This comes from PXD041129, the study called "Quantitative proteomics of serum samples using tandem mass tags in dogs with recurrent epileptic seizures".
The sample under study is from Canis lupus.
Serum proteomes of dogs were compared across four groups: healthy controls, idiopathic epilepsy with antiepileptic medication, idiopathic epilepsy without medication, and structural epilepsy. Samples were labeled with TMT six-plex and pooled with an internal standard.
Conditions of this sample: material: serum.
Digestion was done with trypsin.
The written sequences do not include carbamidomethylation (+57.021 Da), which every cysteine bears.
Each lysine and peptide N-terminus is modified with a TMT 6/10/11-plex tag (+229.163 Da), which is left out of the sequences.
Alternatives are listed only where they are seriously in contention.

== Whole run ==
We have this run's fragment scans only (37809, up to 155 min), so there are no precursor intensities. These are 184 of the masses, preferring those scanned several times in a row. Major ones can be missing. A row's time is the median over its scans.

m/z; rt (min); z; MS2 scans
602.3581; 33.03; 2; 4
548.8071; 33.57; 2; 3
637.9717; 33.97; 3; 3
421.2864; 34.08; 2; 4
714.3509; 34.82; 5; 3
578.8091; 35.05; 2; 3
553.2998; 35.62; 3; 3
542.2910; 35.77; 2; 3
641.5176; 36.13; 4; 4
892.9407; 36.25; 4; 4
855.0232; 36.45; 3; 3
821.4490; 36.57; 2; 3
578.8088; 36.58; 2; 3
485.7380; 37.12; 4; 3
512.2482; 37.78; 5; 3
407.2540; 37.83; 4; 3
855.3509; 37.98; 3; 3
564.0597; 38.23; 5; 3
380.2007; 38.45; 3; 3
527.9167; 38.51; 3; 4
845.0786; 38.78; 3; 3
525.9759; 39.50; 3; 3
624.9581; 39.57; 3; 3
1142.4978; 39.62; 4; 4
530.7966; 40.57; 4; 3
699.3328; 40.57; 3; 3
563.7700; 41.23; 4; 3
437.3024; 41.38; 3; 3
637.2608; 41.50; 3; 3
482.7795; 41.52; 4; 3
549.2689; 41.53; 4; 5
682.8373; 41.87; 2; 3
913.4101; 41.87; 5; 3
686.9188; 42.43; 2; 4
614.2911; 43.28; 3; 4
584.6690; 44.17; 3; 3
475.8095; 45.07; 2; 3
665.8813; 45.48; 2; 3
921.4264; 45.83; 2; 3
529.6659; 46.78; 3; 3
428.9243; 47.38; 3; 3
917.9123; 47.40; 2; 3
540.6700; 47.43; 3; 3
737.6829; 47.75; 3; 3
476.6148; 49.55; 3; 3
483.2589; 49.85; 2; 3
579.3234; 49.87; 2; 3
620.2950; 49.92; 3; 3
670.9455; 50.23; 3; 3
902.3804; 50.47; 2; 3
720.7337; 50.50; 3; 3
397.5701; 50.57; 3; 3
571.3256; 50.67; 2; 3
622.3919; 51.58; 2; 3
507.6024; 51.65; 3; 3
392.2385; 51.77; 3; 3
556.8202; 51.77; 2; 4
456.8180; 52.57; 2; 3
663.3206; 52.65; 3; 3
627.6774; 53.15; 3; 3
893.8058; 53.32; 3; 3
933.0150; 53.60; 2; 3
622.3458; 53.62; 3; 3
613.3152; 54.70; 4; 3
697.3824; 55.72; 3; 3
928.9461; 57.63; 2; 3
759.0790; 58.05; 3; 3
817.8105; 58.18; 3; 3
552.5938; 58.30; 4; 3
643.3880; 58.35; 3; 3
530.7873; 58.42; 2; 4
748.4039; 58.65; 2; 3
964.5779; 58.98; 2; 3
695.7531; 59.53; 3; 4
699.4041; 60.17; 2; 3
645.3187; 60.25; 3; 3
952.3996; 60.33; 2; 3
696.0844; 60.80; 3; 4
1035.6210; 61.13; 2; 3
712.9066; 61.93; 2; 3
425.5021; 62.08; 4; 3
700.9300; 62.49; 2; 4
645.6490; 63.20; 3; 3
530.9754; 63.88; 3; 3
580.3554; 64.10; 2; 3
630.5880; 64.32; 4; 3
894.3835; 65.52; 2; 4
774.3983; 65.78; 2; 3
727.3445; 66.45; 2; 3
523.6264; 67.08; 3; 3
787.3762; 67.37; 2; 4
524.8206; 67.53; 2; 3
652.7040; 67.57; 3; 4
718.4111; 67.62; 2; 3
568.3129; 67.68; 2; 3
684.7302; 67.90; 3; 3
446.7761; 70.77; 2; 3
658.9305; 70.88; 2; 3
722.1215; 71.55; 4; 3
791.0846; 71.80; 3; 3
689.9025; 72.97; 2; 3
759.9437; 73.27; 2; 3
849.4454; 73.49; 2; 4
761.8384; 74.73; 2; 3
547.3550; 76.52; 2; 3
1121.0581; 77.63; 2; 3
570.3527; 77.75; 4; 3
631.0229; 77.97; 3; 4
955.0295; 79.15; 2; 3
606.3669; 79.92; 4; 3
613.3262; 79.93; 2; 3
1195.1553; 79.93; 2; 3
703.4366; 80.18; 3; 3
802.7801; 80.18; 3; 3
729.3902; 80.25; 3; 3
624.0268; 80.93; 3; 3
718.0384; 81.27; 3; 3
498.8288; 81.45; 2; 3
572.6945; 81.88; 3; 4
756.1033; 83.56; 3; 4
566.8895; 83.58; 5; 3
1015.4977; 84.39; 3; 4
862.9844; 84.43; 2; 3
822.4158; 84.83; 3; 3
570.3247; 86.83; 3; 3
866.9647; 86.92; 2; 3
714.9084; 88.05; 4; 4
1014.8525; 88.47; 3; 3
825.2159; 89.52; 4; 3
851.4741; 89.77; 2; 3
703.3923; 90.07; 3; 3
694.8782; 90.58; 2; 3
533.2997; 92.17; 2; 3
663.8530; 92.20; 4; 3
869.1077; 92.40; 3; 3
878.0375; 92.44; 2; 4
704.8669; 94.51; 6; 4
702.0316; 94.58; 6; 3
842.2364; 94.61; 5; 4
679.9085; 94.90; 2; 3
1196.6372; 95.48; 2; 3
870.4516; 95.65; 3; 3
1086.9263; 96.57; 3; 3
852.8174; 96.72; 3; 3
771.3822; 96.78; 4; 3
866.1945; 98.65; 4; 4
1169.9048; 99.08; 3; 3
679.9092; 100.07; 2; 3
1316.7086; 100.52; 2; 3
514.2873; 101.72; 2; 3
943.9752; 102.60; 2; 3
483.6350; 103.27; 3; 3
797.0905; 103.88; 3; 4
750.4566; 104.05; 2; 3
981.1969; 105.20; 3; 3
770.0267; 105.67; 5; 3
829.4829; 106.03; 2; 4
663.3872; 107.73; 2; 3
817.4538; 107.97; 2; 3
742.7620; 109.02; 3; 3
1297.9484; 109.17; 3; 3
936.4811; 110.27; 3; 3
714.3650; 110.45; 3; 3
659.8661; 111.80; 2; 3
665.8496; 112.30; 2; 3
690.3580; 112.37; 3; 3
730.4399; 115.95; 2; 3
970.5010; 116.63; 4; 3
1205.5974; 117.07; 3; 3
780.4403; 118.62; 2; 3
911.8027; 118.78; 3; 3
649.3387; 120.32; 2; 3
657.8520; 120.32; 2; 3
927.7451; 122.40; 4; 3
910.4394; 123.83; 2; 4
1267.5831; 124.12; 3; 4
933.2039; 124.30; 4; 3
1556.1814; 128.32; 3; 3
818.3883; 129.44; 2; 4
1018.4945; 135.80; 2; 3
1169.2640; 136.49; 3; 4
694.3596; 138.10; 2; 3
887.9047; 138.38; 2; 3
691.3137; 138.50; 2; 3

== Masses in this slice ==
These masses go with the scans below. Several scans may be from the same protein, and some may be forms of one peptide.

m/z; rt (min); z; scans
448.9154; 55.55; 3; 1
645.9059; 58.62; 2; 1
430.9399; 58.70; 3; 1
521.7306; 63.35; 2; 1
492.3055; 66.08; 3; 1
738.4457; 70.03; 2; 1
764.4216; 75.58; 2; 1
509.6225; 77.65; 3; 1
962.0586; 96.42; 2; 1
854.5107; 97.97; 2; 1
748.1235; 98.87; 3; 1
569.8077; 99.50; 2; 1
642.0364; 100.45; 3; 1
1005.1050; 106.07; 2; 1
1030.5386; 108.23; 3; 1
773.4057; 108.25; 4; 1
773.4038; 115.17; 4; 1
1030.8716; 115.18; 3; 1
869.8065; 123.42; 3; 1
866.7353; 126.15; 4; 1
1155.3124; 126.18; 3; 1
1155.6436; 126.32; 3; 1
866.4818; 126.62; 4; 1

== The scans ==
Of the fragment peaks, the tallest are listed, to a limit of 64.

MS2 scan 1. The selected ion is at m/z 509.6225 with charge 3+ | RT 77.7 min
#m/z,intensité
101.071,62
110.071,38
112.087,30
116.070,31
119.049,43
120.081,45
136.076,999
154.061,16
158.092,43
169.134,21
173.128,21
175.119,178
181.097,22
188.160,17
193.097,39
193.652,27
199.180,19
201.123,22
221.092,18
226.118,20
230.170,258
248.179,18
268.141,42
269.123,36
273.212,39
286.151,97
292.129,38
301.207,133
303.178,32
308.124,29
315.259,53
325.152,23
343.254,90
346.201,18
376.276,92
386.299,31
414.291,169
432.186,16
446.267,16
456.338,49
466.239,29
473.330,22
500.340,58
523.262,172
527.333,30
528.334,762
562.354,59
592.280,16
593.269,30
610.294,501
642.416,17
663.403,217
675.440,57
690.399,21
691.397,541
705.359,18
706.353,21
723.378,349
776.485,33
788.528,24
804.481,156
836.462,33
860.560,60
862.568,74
Fragment ions: y1 +R (175.119); y2 +Q (303.178); y3 +Y (466.239); y4 +G (523.262); y5 +S (610.294); y6 +I (723.378); y7 +L (836.462); b1 +A (301.207); b2 +I (414.291); b3 +N (528.334); b4 +Y (691.397); b5 +L (804.481); y1-NH3 (158.092); y2-NH3 (286.151); y5-H2O (592.280); y5-NH3 (593.269); y6-NH3 (706.353); a1 (273.212); a2 (386.299); a3 (500.340); a4 (663.403); a5 (776.485); internal IS-CO (173.128); internal GY-CO (193.097); internal IS (201.123); internal GY (221.092); internal YQ (292.129); internal SGY (308.124); immonium Q (101.071); immonium R-NH3 (112.087); immonium Y (136.076); intact tag (230.170)
Ranking:
  AINYLISGYQR, probability 99%
Source protein: Pregnancy zone protein-like (LOC611458, A0A8C0NZB9)

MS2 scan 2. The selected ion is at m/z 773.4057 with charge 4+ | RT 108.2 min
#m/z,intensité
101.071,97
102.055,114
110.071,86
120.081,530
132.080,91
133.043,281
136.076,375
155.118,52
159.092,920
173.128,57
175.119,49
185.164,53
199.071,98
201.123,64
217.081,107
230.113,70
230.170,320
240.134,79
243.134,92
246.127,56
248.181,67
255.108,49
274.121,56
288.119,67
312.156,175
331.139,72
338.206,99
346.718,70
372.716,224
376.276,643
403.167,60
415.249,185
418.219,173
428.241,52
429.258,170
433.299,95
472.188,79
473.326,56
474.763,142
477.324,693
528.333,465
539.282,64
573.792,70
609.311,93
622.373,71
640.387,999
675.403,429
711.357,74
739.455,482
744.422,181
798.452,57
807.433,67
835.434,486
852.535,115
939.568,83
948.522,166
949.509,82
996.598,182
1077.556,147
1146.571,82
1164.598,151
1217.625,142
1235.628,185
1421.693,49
Fragment ions: y1 +K (376.276); y2 +T (477.324); y3 +Y (640.387); y4 +V (739.455); y5 +L (852.535); y6 +S (939.568); y7 +G (996.598); b2 +NA (415.249); b3 +L (528.333); b4 +F (675.403); b5 +C (835.434); b6 +L (948.522); b7 +E (1077.556); b8 +S (1164.598); b9 +A (1235.628); b10 +W (1421.693); y3-H2O (622.373); b8-H2O (1146.571); b9-H2O (1217.625); a5 (807.433); internal SI-CO (173.128); internal ES-H2O (199.071); internal SI (201.123); internal ES (217.081); internal LE (243.134); internal CL-CO (246.127); internal CL (274.121); internal ESA (288.119); internal WGS (331.139); internal CLE (403.167); immonium Q (101.071); immonium E (102.055); immonium F (120.081); immonium C(cam) (133.043); immonium Y (136.076); immonium W (159.092); intact tag (230.170)
Ranking:
  NALFCLESAWGSISEAQGSLVYTK as its M+1 isotope, probability 98%
Source protein: Pregnancy zone protein-like (LOC611458, A0A8C0NZB9)

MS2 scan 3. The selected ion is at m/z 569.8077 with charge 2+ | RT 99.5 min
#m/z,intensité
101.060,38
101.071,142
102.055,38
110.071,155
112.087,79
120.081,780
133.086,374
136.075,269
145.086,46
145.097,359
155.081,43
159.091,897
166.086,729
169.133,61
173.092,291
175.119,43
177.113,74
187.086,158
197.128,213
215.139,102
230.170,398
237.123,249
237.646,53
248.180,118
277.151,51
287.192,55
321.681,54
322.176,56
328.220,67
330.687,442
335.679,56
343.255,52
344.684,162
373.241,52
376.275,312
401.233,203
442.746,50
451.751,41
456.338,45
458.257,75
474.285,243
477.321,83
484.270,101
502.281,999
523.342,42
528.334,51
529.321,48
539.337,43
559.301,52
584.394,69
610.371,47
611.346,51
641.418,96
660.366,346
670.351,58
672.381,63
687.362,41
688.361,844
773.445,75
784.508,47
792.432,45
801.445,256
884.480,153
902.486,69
Fragment ions: y1 +F (166.086); y2 +A (237.123); b1 +G (287.192); b2 +N (401.233); b3 +T (502.281); b4 +W (688.361); b5 +L (801.445); b6 +T (902.486); b3-H2O (484.270); b4-H2O (670.351); b6-H2O (884.480); a2 (373.241); a3 (474.285); a4 (660.366); a5 (773.445); internal TA-CO (145.097); internal TA-H2O (155.081); internal TA (173.092); internal LT-H2O (197.128); internal LT (215.139); immonium F (120.081); immonium W (159.091); intact tag (230.170)
Ranking:
  GNTWLTAF, probability 99%
Source protein: Pregnancy zone protein-like (LOC611458, A0A8C0NZB9)

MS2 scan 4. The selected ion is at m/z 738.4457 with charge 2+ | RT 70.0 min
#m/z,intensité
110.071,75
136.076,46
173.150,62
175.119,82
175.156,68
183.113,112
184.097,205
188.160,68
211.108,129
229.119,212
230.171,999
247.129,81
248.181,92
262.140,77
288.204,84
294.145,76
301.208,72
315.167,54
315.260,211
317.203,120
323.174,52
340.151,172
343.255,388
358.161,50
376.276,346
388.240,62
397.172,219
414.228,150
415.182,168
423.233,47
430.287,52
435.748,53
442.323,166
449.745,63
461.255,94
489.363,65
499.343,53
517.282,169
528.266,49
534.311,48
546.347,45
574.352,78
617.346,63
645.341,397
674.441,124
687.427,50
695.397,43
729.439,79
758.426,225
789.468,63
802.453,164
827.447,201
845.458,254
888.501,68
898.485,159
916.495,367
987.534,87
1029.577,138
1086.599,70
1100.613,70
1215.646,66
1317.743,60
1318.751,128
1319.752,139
Fragment ions: y1 +K (376.276); y2 +I (489.363); y4 +NA (674.441); y5 +N[+0.9840] (789.468); b1 +S (317.203); b3 +GS (461.255); b5 +LL (687.427); b6 +N[+0.9840] (802.453); b7 +N (916.495); b8 +A (987.534); b9 +I (1100.613); b7-H2O (898.485); a7 (888.501); parent-H2O^2 (729.439); intact tag (230.171)
Ranking:
  SGSLLN[+0.9840]NAIK, probability 99%
Source protein: Pregnancy zone protein-like (LOC611458, A0A8C0NZB9)

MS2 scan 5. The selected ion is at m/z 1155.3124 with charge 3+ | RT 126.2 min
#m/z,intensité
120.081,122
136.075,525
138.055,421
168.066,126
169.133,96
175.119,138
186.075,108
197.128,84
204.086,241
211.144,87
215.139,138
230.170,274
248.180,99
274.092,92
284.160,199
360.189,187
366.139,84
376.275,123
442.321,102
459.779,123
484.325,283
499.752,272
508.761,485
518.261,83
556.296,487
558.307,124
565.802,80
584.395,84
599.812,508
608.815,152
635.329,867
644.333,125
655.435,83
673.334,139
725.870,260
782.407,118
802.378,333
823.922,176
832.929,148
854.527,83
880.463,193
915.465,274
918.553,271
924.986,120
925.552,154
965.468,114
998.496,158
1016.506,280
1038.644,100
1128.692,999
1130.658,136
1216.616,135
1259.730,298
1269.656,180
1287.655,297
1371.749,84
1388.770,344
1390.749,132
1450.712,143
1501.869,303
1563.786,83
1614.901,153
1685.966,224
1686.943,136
Fragment ions: y1 +R (175.119); y4 +PLV (484.325); y8 (918.553); y8^2 (459.779); y10 +PL (1128.692); y11 +M (1259.730); y12 +E (1388.770); y13 +L (1501.869); y15 +AL (1685.966); b4 (558.307); b5 +D (673.334); b6 +E (802.378); b7 +L (915.465); b8 +T (1016.506); b10 +LS (1216.616); b11 +A (1287.655); b12 +Y (1450.712); b13 +I (1563.786); y12-NH3 (1371.749); b8-H2O (998.496); b11-H2O (1269.656); internal PV-CO (169.133); internal PV (197.128); internal PL (211.144); internal LT (215.139); immonium Y (136.075); intact tag (230.170)
Ranking:
  GGVDDELTLSAYITIALLEMPLPVTHPLVR as its M+1 isotope, probability 99%
Source protein: Pregnancy zone protein-like (LOC611458, A0A8C0NZB9)

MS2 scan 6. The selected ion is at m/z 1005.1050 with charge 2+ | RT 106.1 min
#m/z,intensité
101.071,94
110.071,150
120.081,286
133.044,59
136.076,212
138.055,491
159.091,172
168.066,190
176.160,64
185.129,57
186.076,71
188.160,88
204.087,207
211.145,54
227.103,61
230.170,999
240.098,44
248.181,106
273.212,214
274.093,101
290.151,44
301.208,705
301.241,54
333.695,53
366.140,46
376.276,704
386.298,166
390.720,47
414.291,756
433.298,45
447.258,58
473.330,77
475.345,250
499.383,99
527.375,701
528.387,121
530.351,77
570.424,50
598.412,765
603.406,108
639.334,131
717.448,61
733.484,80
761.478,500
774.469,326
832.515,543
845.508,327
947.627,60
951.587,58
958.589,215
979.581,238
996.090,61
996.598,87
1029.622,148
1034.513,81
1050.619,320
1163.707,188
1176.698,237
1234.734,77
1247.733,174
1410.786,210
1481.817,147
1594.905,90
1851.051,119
Fragment ions: y1 +K (376.276); y2 +V (475.345); y3 +Q (603.406); y4 +N (717.448); y5 +G (774.469); y6 +A (845.508); y7 +L (958.589); y8 +A (1029.622); y9 +F (1176.698); y10 +A (1247.733); y11 +Y (1410.786); y13 +LA (1594.905); b1 +A (301.208); b2 +L (414.291); b3 +L (527.375); b4 +A (598.412); b5 +Y (761.478); b6 +A (832.515); b7 +F (979.581); b8 +A (1050.619); b9 +L (1163.707); b10 +A (1234.734); a1 (273.212); a2 (386.298); a3 (499.383); a5 (733.484); a7 (951.587); parent-NH3^2 (996.090); internal LA (185.129); internal AFA (290.151); immonium Q (101.071); immonium F (120.081); immonium Y (136.076); intact tag (230.170); parent-NH3^2 isotope (996.598)
Ranking:
  ALLAYAFALAGNQVK as its M+1 isotope, probability 99%
Source protein: Pregnancy zone protein-like (LOC611458, A0A8C0NZB9)

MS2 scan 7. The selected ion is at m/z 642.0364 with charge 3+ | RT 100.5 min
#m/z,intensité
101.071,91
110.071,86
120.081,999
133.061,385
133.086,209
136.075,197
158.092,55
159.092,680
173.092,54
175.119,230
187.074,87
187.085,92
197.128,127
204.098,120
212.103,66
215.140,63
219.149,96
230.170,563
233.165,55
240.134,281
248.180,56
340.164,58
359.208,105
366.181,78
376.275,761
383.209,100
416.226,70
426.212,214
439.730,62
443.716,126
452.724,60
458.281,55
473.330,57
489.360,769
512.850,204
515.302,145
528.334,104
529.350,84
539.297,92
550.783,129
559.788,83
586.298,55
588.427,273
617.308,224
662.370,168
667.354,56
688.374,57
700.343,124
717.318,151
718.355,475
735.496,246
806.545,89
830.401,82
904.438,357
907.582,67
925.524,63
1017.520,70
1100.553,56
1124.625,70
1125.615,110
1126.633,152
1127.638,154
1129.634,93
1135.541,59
Fragment ions: y1 +K (376.275); y2 +L (489.360); y3 +V (588.427); y4 +F (735.496); y6 +TA (907.582); b4 (617.308); b5 +T (718.355); b6 +W (904.438); b7 +L (1017.520); b5-H2O (700.343); b8-H2O (1100.553); internal TA (173.092); internal LT-H2O (197.128); internal LT (215.140); immonium Q (101.071); immonium F (120.081); immonium W (159.092); intact tag (230.170)
Ranking:
  SQGN[+0.9840]TWLTAFVLK, probability 85%
  SQ[+0.9840]GNTWLTAFVLK, probability 10%
The fragments leave the site open.
Source protein: Pregnancy zone protein-like (LOC611458, A0A8C0NZB9)

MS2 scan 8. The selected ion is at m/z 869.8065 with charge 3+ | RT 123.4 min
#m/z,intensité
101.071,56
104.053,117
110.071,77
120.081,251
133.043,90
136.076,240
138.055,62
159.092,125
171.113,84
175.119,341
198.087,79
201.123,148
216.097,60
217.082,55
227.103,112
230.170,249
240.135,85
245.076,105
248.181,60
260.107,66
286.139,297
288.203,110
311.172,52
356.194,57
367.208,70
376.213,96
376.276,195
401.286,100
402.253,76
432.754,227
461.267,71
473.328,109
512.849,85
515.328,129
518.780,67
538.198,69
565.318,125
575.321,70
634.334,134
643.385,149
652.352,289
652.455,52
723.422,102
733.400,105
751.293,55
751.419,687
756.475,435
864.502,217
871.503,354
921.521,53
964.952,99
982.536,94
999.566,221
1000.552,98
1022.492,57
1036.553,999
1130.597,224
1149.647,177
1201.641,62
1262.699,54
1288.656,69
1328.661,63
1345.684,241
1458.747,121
Fragment ions: y1 +R (175.119); y2 +L (288.203); y3 +L (401.286); y4 +N (515.328); y5 +Q (643.385); y6 +L (756.475); y7 +N[+0.9840] (871.503); y8 +Q (999.566); y9 +M (1130.597); y10 +A (1201.641); y11 +S (1288.656); y12 +G (1345.684); y13 +L (1458.747); b2 +AT (402.253); b3 +Y (565.318); b4 +S (652.352); b5 +V (751.419); b6 +L (864.502); b7 +G (921.521); b8 +D (1036.553); b9 +I (1149.647); b10 +L (1262.699); y8-NH3 (982.536); y12-NH3 (1328.661); b4-H2O (634.334); b5-H2O (733.400); a5 (723.422); internal LG (171.113); internal GSA-H2O (198.087); internal GSA (216.097); internal MQ (260.107); internal LGD (286.139); internal LQN (356.194); immonium Q (101.071); immonium M (104.053); immonium Y (136.076); intact tag (230.170)
Ranking:
  ATYSVLGDILGSAMQN[+0.9840]LQNLLR, probability 99%
Source protein: Pregnancy zone protein-like (LOC611458, A0A8C0NZB9)

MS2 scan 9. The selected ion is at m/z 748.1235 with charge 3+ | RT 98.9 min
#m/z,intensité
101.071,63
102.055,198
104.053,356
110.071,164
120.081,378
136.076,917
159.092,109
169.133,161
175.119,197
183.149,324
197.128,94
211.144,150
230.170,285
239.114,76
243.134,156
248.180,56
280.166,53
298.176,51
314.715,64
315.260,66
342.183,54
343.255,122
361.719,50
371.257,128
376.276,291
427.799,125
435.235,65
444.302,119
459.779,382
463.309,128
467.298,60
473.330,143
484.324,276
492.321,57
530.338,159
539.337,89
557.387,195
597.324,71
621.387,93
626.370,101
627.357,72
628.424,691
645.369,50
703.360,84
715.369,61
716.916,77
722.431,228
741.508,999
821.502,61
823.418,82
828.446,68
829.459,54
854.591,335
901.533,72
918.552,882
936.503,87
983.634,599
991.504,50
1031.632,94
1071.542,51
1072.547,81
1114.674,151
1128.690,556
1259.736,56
Fragment ions: y1 +R (175.119); y4 +PLV (484.324); y5 +H (621.387); y6 +T (722.431); y6^2 (361.719); y7 +V (821.502); y8 +P (918.552); y8^2 (459.779); y9 +L (1031.632); y10 +P (1128.690); y11 +M (1259.736); b1 +I (343.255); b2 +T (444.302); b3 +I (557.387); b4 +A (628.424); b5 +L (741.508); b6 +L (854.591); b7 +E (983.634); b8 +M (1114.674); y4-NH3 (467.298); y8-NH3 (901.533); a1 (315.260); internal PV-CO (169.133); internal PL-CO (183.149); internal PV (197.128); internal PL (211.144); internal TH (239.114); internal LE (243.134); internal PVT-H2O (280.166); internal PVT (298.176); internal MPL (342.183); internal PVTH (435.235); internal PLPVTH (645.369); immonium E (102.055); immonium M (104.053); immonium H (110.071); intact tag (230.170)
Ranking:
  ITIALLEMPLPVTHPLVR, probability 99%
Source protein: Pregnancy zone protein-like (LOC611458, A0A8C0NZB9)

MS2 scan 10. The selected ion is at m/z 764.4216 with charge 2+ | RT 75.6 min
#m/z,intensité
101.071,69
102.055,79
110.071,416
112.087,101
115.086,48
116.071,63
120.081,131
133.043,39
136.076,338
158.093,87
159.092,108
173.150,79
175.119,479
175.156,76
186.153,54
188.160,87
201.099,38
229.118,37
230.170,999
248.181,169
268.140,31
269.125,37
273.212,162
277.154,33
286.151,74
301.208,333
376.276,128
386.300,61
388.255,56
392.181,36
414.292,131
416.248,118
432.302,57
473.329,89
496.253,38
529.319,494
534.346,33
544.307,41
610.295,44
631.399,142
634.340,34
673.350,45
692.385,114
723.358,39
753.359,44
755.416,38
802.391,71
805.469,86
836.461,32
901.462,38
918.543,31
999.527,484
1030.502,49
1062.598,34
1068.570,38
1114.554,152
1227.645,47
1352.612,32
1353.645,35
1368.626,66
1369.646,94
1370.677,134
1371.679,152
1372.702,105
Relative to scan 1, this peptide measures about 0.98 Da heavier. Shared peaks include scan 1's b1, b2, y1, y5 and y7. Moved by the same mass: scan 1's b3 to 529.319, b4 to 692.385, b5 to 805.469.
Fragment ions: y1 +R (175.119); y5 (610.295); y7 +LI (836.461); y8 +Y (999.527); y9 +N[+0.9840] (1114.554); y10 +I (1227.645); b1 +A (301.208); b2 +I (414.292); b3 +N[+0.9840] (529.319); b4 +Y (692.385); b5 +L (805.469); b6 +I (918.543); b8 +SG (1062.598); y1-NH3 (158.093); y2-NH3 (286.151); a1 (273.212); a2 (386.300); parent-H2O^2 (755.416); internal IN[+0.9840] (229.118); internal YL (277.154); internal IN[+0.9840]Y (392.181); immonium Q (101.071); immonium R-NH3 (112.087); immonium Y (136.076); intact tag (230.170)
Ranking:
  AIN[+0.9840]YLISGYQR, probability 99%
Source protein: Pregnancy zone protein-like (LOC611458, A0A8C0NZB9)

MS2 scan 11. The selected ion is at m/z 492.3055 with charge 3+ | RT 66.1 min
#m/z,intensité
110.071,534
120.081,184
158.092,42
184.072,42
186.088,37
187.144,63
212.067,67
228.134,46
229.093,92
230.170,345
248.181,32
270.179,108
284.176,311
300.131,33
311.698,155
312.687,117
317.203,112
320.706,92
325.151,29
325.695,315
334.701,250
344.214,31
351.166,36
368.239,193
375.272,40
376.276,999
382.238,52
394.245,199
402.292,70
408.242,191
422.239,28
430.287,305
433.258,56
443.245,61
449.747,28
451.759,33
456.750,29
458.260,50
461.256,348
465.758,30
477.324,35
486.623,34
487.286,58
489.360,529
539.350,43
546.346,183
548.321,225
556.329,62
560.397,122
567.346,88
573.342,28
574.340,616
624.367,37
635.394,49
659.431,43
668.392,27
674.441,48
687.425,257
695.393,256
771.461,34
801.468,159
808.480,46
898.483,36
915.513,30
Compared with scan 4, this peptide measures about 0.98 Da lighter. The peaks in common include that scan's b1, b3, b5, y1, y2 and y4. Moved by the same mass: scan 4's b6 to 801.468, b7 to 915.513.
Fragment ions: y1 +K (376.276); y2 +I (489.360); y3 +A (560.397); y4 +N (674.441); b1 +S (317.203); b3 +GS (461.256); b4 +L (574.340); b5 +L (687.425); b6 +N (801.468); b7 +N (915.513); y5-NH3 (771.461); b3-H2O (443.245); b4-H2O (556.329); b7-NH3 (898.483); a3 (433.258); a4 (546.346); a5 (659.431); internal NNA (300.131); intact tag (230.170)
Ranking:
  SGSLLNNAIK, probability 99%
Source protein: Pregnancy zone protein-like (LOC611458, A0A8C0NZB9)
Apparently also in the isolation window: SLHTLFGDK/3 at m/z 492.63, with b2 (430.287); y3 (548.321); b3 (567.346); b4 (668.392); y4 (695.393); y5 (808.480)

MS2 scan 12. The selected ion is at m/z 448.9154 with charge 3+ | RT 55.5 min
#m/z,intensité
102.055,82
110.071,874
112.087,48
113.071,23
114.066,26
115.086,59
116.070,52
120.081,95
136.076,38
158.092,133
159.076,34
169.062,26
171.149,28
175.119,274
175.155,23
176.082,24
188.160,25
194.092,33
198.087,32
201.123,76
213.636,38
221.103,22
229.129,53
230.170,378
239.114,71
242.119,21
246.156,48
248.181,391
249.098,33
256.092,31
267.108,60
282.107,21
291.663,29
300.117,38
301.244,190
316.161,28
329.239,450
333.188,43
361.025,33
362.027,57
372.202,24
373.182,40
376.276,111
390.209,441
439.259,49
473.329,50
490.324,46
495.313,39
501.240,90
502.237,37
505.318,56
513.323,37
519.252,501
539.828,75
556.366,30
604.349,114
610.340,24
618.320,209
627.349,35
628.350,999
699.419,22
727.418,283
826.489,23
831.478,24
Fragment ions: y1 +R (175.119); y2 +A (246.156); y3 +S (333.188); y4 +G (390.209); y5 +E (519.252); y6 +V (618.320); b1 +V (329.239); b3 +PS (513.323); b4 +D (628.350); b5 +V (727.418); b6 +V (826.489); y1-NH3 (158.092); y2-NH3 (229.129); y3-NH3 (316.161); y4-H2O (372.202); y4-NH3 (373.182); y5-H2O (501.240); b3-H2O (495.313); b4-H2O (610.340); a1 (301.244); a5 (699.419); internal SA (159.076); internal PSD-H2O (282.107); internal PSD (300.117); immonium E (102.055); immonium R-NH3 (112.087); intact tag (230.170)
Ranking:
  VPSDVVEGSAR, probability 99%
Source protein: Pregnancy zone protein-like (LOC611458, A0A8C0NZB9)

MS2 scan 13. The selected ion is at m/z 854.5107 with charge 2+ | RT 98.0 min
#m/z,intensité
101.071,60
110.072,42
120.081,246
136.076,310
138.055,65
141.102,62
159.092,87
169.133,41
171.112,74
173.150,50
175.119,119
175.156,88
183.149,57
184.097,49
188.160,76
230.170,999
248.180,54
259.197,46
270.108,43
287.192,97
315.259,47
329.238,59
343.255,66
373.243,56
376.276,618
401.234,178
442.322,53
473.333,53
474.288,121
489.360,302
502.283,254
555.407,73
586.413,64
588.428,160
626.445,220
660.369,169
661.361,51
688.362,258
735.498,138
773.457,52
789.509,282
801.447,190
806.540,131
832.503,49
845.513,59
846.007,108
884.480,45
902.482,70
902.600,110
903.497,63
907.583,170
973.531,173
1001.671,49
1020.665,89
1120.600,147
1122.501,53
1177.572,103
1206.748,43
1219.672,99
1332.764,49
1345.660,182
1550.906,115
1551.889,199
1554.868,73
Against scan 3, the neutral mass is about 569.41 Da heavier. The peaks in common include that scan's b1, b2, b3, b4 and b5. Shifted by that mass: that scan's y1 to 735.498 (y4 here), y2 to 806.540 (y5 here).
Fragment ions: y1 +K (376.276); y2 +L (489.360); y3 +V (588.428); y4 +F (735.498); y5 +A (806.540); y6 +T (907.583); y7 +L (1020.665); y8 +W (1206.748); b1 +G (287.192); b2 +N (401.234); b3 +T (502.283); b4 +W (688.362); b5 +L (801.447); b7 +TA (973.531); b8 +F (1120.600); b9 +V (1219.672); b10 +L (1332.764); y5-NH3 (789.509); b6-H2O (884.480); a1 (259.197); a2 (373.243); a3 (474.288); a4 (660.369); a5 (773.457); parent-H2O^2 (845.513); parent-NH3^2 (846.007); immonium F (120.081); immonium W (159.092); intact tag (230.170)
Ranking:
  GNTWLTAFVLK, probability 99%
Source protein: Pregnancy zone protein-like (LOC611458, A0A8C0NZB9)

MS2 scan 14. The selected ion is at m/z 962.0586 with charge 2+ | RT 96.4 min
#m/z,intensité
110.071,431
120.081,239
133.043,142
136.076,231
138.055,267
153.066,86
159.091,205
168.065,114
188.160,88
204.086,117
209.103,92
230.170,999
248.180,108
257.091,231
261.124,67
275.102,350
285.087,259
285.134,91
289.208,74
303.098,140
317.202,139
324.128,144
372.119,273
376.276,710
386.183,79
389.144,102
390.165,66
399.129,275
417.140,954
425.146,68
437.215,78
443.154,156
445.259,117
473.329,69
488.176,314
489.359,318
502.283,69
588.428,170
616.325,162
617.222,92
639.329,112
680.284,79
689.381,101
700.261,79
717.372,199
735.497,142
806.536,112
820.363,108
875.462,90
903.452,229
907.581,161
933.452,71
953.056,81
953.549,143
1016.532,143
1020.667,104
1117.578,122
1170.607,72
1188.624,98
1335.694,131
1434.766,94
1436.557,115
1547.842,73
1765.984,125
Against scan 7, this peptide measures about 0.98 Da lighter. Recurring here: that scan's y1, y2, y3, y4 and y6. Shifted by that mass: that scan's b4 to 616.325, b5 to 717.372, b6 to 903.452, b7 to 1016.532.
Fragment ions: y1 +K (376.276); y2 +L (489.359); y3 +V (588.428); y4 +F (735.497); y5 +A (806.536); y6 +T (907.581); y7 +L (1020.667); b1 +S (317.202); b2 +Q (445.259); b3 +G (502.283); b4 +N (616.325); b5 +T (717.372); b6 +W (903.452); b7 +L (1016.532); b8 +T (1117.578); b9 +A (1188.624); b10 +F (1335.694); b11 +V (1434.766); b12 +L (1547.842); b9-H2O (1170.607); a1 (289.208); a5 (689.381); a6 (875.462); parent-H2O^2 (953.056); parent-NH3^2 (953.549); immonium F (120.081); immonium W (159.091); intact tag (230.170)
Ranking:
  SQGNTWLTAFVLK, probability 99%
Source protein: Pregnancy zone protein-like (LOC611458, A0A8C0NZB9)

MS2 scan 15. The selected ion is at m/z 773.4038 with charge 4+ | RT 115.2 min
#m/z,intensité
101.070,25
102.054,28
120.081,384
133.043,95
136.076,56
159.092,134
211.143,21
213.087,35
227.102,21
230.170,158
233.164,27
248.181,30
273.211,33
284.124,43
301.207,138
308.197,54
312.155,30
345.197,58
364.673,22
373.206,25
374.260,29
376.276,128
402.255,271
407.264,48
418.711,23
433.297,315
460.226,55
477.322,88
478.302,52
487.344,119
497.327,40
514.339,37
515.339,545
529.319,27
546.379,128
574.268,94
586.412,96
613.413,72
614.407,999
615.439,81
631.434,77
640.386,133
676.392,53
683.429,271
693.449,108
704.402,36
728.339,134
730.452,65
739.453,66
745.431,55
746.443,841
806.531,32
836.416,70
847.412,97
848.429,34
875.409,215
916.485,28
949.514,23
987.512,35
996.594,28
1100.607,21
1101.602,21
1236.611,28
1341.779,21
Fragment ions: y1 +K (376.276); y2 +T (477.322); y3 +Y (640.386); y4 +V (739.453); y7 +GSL (996.594); b1 +N[+0.9840] (345.197); b3 +AL (529.319); b4 +F (676.392); b5 +C (836.416); b9 (1236.611); immonium Q (101.070); immonium E (102.054); immonium F (120.081); immonium C(cam) (133.043); immonium Y (136.076); immonium W (159.092); intact tag (230.170)
Ranking:
  N[+0.9840]ALFCLESAWGSISEAQGSLVYTK, probability 90%
Source protein: Pregnancy zone protein-like (LOC611458, A0A8C0NZB9)

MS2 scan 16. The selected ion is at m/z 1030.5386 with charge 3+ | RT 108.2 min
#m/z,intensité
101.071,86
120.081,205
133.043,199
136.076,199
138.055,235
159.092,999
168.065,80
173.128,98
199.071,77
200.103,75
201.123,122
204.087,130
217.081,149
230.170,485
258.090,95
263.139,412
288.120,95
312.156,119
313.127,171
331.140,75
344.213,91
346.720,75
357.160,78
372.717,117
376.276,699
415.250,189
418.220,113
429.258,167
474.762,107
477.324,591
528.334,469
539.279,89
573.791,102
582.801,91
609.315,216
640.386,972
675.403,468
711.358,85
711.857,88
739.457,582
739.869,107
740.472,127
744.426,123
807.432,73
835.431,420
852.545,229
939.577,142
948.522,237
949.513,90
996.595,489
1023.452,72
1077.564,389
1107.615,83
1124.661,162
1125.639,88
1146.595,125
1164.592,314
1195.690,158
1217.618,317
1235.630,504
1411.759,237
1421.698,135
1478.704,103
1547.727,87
Compared with scan 15, the neutral mass is about 0.99 Da lighter. Recurring here: that scan's y1, y2, y3, y4 and y7. Moved by the same mass: scan 15's b1 to 344.213, b3 to 528.334, b4 to 675.403, b5 to 835.431, b9 to 1235.630.
Fragment ions: y1 +K (376.276); y2 +T (477.324); y3 +Y (640.386); y4 +V (739.457); y5 +L (852.545); y6 +S (939.577); y7 +G (996.595); y8 +Q (1124.661); y9 +A (1195.690); y11 +SE (1411.759); b1 +N (344.213); b2 +A (415.250); b3 +L (528.334); b4 +F (675.403); b5 +C (835.431); b6 +L (948.522); b7 +E (1077.564); b8 +S (1164.592); b9 +A (1235.630); b10 +W (1421.698); y8-NH3 (1107.615); b8-H2O (1146.595); b9-H2O (1217.618); internal SI-CO (173.128); internal ES-H2O (199.071); internal AQ (200.103); internal SI (201.123); internal ES (217.081); internal VY (263.139); internal ESA (288.120); internal WGS-H2O (313.127); internal WGS (331.140); immonium Q (101.071); immonium F (120.081); immonium C(cam) (133.043); immonium Y (136.076); immonium W (159.092); intact tag (230.170)
Ranking:
  NALFCLESAWGSISEAQGSLVYTK, probability 99%
Source protein: Pregnancy zone protein-like (LOC611458, A0A8C0NZB9)

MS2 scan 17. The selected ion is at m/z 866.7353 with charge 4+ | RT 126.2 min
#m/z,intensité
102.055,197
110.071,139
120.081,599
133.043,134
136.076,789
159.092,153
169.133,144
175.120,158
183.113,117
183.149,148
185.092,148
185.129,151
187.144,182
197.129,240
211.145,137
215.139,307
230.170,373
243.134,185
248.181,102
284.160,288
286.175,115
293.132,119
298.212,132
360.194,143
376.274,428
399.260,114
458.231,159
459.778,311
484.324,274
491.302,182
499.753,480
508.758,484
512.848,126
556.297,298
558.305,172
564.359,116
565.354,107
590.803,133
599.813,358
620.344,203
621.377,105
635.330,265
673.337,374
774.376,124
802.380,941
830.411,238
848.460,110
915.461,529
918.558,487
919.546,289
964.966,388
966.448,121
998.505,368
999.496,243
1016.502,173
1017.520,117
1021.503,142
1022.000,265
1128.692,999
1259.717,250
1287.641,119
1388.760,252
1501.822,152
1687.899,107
Fragment ions: y1 +R (175.120); y4 +PLV (484.324); y5 +H (621.377); y8 +PVT (918.558); y8^2 (459.778); y10 +PL (1128.692); y11 +M (1259.717); y12 +E (1388.760); b4 (558.305); b5 +D (673.337); b6 +E (802.380); b7 +L (915.461); b8 +T (1016.502); b11 +LSA (1287.641); y27-H2O^2 (1501.822); b8-H2O (998.505); internal PV-CO (169.133); internal PL-CO (183.149); internal IA (185.129); internal LT-CO (187.144); internal PV (197.129); internal PL (211.145); internal LT (215.139); internal EL (243.134); internal TIA (286.175); internal IAL (298.212); internal ITIA (399.260); immonium E (102.055); immonium H (110.071); immonium Y (136.076); intact tag (230.170)
Ranking:
  GGVDDELTLSAYITIALLEMPLPVTHPLVR as its M+1 isotope, probability 90%
Source protein: Pregnancy zone protein-like (LOC611458, A0A8C0NZB9)

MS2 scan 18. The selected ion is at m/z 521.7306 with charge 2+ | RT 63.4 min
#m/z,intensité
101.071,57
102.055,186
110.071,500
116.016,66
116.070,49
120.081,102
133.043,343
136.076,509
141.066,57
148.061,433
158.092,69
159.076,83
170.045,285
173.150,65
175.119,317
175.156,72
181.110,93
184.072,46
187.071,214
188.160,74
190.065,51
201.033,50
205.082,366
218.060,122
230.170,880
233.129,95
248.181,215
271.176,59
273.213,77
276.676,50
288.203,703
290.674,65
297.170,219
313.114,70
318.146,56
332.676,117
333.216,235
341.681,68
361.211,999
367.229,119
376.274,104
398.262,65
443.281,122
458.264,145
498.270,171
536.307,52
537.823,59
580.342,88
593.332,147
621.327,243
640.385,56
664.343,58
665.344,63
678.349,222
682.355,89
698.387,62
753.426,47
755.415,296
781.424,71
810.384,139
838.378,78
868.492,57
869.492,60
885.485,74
Fragment ions: y1 +E (148.061); y2 +G (205.082); b1 +M (361.211); b2 +P (458.264); b3 +Y (621.327); b4 +G (678.349); b5 +C (838.378); y2-H2O (187.071); a1 (333.216); a3 (593.332); a5 (810.384); internal PYG (318.146); immonium E (102.055); immonium C(cam) (133.043); immonium Y (136.076); intact tag (230.170)
Ranking:
  MPYGCGE, probability 98%
Source protein: Pregnancy zone protein-like (LOC611458, A0A8C0NZB9)

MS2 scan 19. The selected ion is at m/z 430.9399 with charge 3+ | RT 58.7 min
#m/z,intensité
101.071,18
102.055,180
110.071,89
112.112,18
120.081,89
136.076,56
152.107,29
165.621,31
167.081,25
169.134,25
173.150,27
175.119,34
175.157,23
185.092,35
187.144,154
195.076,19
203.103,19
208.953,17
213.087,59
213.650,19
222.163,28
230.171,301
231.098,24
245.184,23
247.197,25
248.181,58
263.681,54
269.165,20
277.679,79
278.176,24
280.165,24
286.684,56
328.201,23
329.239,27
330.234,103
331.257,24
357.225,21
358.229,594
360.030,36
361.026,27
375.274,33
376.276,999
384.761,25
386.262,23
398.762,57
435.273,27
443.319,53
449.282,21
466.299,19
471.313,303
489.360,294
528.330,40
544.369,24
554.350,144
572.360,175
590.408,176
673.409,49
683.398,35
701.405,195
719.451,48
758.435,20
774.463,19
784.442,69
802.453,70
Fragment ions: y1 +K (376.276); y2 +I (489.360); y2^2 (245.184); y3 +T (590.408); y4 +E (719.451); b1 +Q (358.229); b2 +L (471.313); b3 +T (572.360); b4 +E (701.405); b5 +T (802.453); b3-H2O (554.350); b4-H2O (683.398); b5-H2O (784.442); a1 (330.234); a2 (443.319); a3 (544.369); a4 (673.409); internal TE-CO (203.103); internal TE-H2O (213.087); internal TE (231.098); immonium Q (101.071); immonium E (102.055); intact tag (230.171)
Ranking:
  QLTETIK, probability 99%
Source protein: Pregnancy zone protein-like (LOC611458, A0A8C0NZB9)

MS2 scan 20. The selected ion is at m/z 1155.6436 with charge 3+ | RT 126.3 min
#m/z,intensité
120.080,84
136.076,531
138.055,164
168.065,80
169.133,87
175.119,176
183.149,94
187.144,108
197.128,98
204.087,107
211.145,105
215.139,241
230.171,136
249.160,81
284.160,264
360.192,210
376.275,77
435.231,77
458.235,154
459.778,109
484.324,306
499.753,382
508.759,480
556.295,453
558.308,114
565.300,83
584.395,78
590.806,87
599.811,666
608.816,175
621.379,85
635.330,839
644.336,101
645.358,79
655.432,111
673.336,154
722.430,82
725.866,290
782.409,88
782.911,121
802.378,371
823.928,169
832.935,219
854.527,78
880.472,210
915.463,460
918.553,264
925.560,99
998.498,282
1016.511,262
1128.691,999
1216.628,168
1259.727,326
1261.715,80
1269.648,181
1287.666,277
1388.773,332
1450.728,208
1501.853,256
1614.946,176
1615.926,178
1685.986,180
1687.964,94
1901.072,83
Fragment ions: y1 +R (175.119); y4 +PLV (484.324); y5 +H (621.379); y6 +T (722.430); y8 +PV (918.553); y8^2 (459.778); y10 +PL (1128.691); y11 +M (1259.727); y12 +E (1388.773); y13 +L (1501.853); y14 +L (1614.946); y15 +A (1685.986); b4 (558.308); b5 +D (673.336); b6 +E (802.378); b7 +L (915.463); b8 +T (1016.511); b10 +LS (1216.628); b11 +A (1287.666); b12 +Y (1450.728); b8-H2O (998.498); b11-H2O (1269.648); internal PV-CO (169.133); internal PL-CO (183.149); internal LT-CO (187.144); internal PV (197.128); internal PL (211.145); internal LT (215.139); immonium Y (136.076); intact tag (230.171)
Ranking:
  GGVDDELTLSAYITIALLEMPLPVTHPLVR as its M+2 isotope, probability 99%
Source protein: Pregnancy zone protein-like (LOC611458, A0A8C0NZB9)

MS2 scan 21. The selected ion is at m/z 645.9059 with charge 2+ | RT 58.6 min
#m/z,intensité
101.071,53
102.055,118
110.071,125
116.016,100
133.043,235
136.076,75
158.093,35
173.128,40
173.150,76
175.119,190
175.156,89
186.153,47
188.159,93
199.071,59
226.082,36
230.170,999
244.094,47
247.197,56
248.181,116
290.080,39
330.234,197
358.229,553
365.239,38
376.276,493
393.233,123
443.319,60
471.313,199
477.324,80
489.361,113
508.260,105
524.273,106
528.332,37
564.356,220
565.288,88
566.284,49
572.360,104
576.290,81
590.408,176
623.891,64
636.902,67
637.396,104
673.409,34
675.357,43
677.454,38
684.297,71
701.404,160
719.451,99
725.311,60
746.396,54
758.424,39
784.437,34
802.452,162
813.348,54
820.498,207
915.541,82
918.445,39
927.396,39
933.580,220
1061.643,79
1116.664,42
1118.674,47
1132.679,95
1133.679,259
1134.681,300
The same neutral mass as scan 19, at another charge and at about the same time. The peaks in common include that scan's b2, b3, b4, b5, y1, y2, y3 and y4.
Fragment ions: y1 +K (376.276); y2 +I (489.361); y3 +T (590.408); y4 +E (719.451); y5 +T (820.498); y6 +L (933.580); b1 +Q (358.229); b2 +L (471.313); b3 +T (572.360); b4 +E (701.404); b5 +T (802.452); b6 +I (915.541); b5-H2O (784.437); a1 (330.234); a2 (443.319); a4 (673.409); parent-H2O^2 (636.902); parent-NH3^2 (637.396); immonium Q (101.071); immonium E (102.055); intact tag (230.170)
Ranking:
  QLTETIK, probability 99%
Source protein: Pregnancy zone protein-like (LOC611458, A0A8C0NZB9)

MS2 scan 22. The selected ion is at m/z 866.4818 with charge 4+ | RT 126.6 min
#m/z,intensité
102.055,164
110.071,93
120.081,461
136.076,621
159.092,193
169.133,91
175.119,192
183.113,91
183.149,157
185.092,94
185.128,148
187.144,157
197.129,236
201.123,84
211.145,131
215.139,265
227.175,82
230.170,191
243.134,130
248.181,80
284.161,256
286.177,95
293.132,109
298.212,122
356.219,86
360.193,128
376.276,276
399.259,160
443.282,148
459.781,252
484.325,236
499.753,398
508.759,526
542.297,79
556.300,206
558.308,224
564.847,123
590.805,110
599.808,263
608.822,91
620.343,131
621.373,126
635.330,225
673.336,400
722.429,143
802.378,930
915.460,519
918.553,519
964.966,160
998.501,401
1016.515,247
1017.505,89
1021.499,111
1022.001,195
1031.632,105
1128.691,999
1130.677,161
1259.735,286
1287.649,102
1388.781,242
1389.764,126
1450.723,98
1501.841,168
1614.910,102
Against scan 9, the neutral mass is about 1220.55 Da heavier. The peaks in common include that scan's y4, y5, y6, y8, y8^2, y9, y10 and y11.
Fragment ions: y1 +R (175.119); y4 +PLV (484.325); y5 +H (621.373); y6 +T (722.429); y8 +PV (918.553); y8^2 (459.781); y9 +L (1031.632); y10 +P (1128.691); y10^2 (564.847); y11 +M (1259.735); y12 +E (1388.781); y13 +L (1501.841); b3 +GGV (443.282); b4 +D (558.308); b5 +D (673.336); b6 +E (802.378); b7 +L (915.460); b8 +T (1016.515); b11 +LSA (1287.649); b12 +Y (1450.723); b8-H2O (998.501); internal PV-CO (169.133); internal LS-H2O (183.113); internal PL-CO (183.149); internal IA (185.128); internal LT-CO (187.144); internal PV (197.129); internal LS (201.123); internal PL (211.145); internal LT (215.139); internal LL (227.175); internal EL (243.134); internal TIA (286.177); internal IAL (298.212); internal LLE (356.219); internal ITIA (399.259); immonium E (102.055); immonium H (110.071); immonium Y (136.076); intact tag (230.170)
Ranking:
  GGVDDELTLSAYITIALLEMPLPVTHPLVR, probability 99%
Source protein: Pregnancy zone protein-like (LOC611458, A0A8C0NZB9)

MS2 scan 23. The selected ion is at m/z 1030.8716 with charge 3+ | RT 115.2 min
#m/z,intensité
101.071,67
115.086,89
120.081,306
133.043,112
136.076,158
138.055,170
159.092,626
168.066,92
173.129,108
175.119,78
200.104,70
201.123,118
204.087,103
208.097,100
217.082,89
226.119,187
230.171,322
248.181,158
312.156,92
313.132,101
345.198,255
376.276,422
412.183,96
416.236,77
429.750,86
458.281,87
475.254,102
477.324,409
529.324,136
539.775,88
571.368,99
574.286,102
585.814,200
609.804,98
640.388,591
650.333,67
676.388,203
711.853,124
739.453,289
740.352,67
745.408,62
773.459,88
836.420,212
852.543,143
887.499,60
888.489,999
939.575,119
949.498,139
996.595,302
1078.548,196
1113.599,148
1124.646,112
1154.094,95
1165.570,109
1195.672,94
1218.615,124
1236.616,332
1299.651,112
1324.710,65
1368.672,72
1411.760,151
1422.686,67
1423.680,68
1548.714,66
The same neutral mass as scan 15, in a different charge state and at about the same time. The peaks in common include that scan's b4, b5, b9, y1, y2, y3, y4 and y7.
Fragment ions: y1 +K (376.276); y2 +T (477.324); y3 +Y (640.388); y4 +V (739.453); y5 +L (852.543); y6 +S (939.575); y7 +G (996.595); y8 +Q (1124.646); y11 +SEA (1411.760); b1 +N[+0.9840] (345.198); b2 +A (416.236); b3 +L (529.324); b4 +F (676.388); b5 +C (836.420); b6 +L (949.498); b7 +E (1078.548); b8 +S (1165.570); b9 +A (1236.616); b10 +W (1422.686); b9-H2O (1218.615); internal SI-CO (173.129); internal AQ (200.104); internal SI (201.123); internal ES (217.082); immonium Q (101.071); immonium F (120.081); immonium C(cam) (133.043); immonium Y (136.076); immonium W (159.092); intact tag (230.171); b10 isotope (1423.680)
Ranking:
  N[+0.9840]ALFCLESAWGSISEAQGSLVYTK, probability 99%
Source protein: Pregnancy zone protein-like (LOC611458, A0A8C0NZB9)

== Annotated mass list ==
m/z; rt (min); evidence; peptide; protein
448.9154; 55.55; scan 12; VPSDVVEGSAR; Pregnancy zone protein-like (A0A8C0NZB9)
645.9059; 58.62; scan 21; QLTETIK; Pregnancy zone protein-like (A0A8C0NZB9)
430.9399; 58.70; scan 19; QLTETIK; Pregnancy zone protein-like (A0A8C0NZB9)
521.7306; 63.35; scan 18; MPYGCGE; Pregnancy zone protein-like (A0A8C0NZB9)
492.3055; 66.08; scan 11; SGSLLNNAIK; Pregnancy zone protein-like (A0A8C0NZB9)
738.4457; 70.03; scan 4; SGSLLN[+0.9840]NAIK; Pregnancy zone protein-like (A0A8C0NZB9)
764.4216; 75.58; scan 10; AIN[+0.9840]YLISGYQR; Pregnancy zone protein-like (A0A8C0NZB9)
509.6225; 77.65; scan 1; AINYLISGYQR; Pregnancy zone protein-like (A0A8C0NZB9)
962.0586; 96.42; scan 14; SQGNTWLTAFVLK; Pregnancy zone protein-like (A0A8C0NZB9)
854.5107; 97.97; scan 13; GNTWLTAFVLK; Pregnancy zone protein-like (A0A8C0NZB9)
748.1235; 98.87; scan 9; ITIALLEMPLPVTHPLVR; Pregnancy zone protein-like (A0A8C0NZB9)
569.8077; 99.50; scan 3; GNTWLTAF; Pregnancy zone protein-like (A0A8C0NZB9)
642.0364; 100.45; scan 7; SQGN[+0.9840]TWLTAFVLK (site uncertain); Pregnancy zone protein-like (A0A8C0NZB9)
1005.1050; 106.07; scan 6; ALLAYAFALAGNQVK as its M+1 isotope; Pregnancy zone protein-like (A0A8C0NZB9)
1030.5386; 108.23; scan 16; NALFCLESAWGSISEAQGSLVYTK; Pregnancy zone protein-like (A0A8C0NZB9)
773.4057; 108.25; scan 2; NALFCLESAWGSISEAQGSLVYTK as its M+1 isotope; Pregnancy zone protein-like (A0A8C0NZB9)
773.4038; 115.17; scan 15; N[+0.9840]ALFCLESAWGSISEAQGSLVYTK; Pregnancy zone protein-like (A0A8C0NZB9)
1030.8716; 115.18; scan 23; N[+0.9840]ALFCLESAWGSISEAQGSLVYTK; Pregnancy zone protein-like (A0A8C0NZB9)
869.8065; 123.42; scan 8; ATYSVLGDILGSAMQN[+0.9840]LQNLLR; Pregnancy zone protein-like (A0A8C0NZB9)
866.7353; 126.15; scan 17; GGVDDELTLSAYITIALLEMPLPVTHPLVR as its M+1 isotope; Pregnancy zone protein-like (A0A8C0NZB9)
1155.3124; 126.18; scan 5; GGVDDELTLSAYITIALLEMPLPVTHPLVR as its M+1 isotope; Pregnancy zone protein-like (A0A8C0NZB9)
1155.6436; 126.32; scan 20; GGVDDELTLSAYITIALLEMPLPVTHPLVR as its M+2 isotope; Pregnancy zone protein-like (A0A8C0NZB9)
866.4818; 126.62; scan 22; GGVDDELTLSAYITIALLEMPLPVTHPLVR; Pregnancy zone protein-like (A0A8C0NZB9)

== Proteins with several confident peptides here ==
- Scans 1, 2, 3, 4, 5, 6, 7, 8, 9, 10, 11, 12, 13, 14, 15, 16, 17, 18, 19, 20, 21, 22 and 23: 13 peptides of Pregnancy zone protein-like (LOC611458, A0A8C0NZB9). These scans cover residues 938-977, 998-1004, 1007-1017, 1038-1050 and 1086-1164 of its 1478 residues.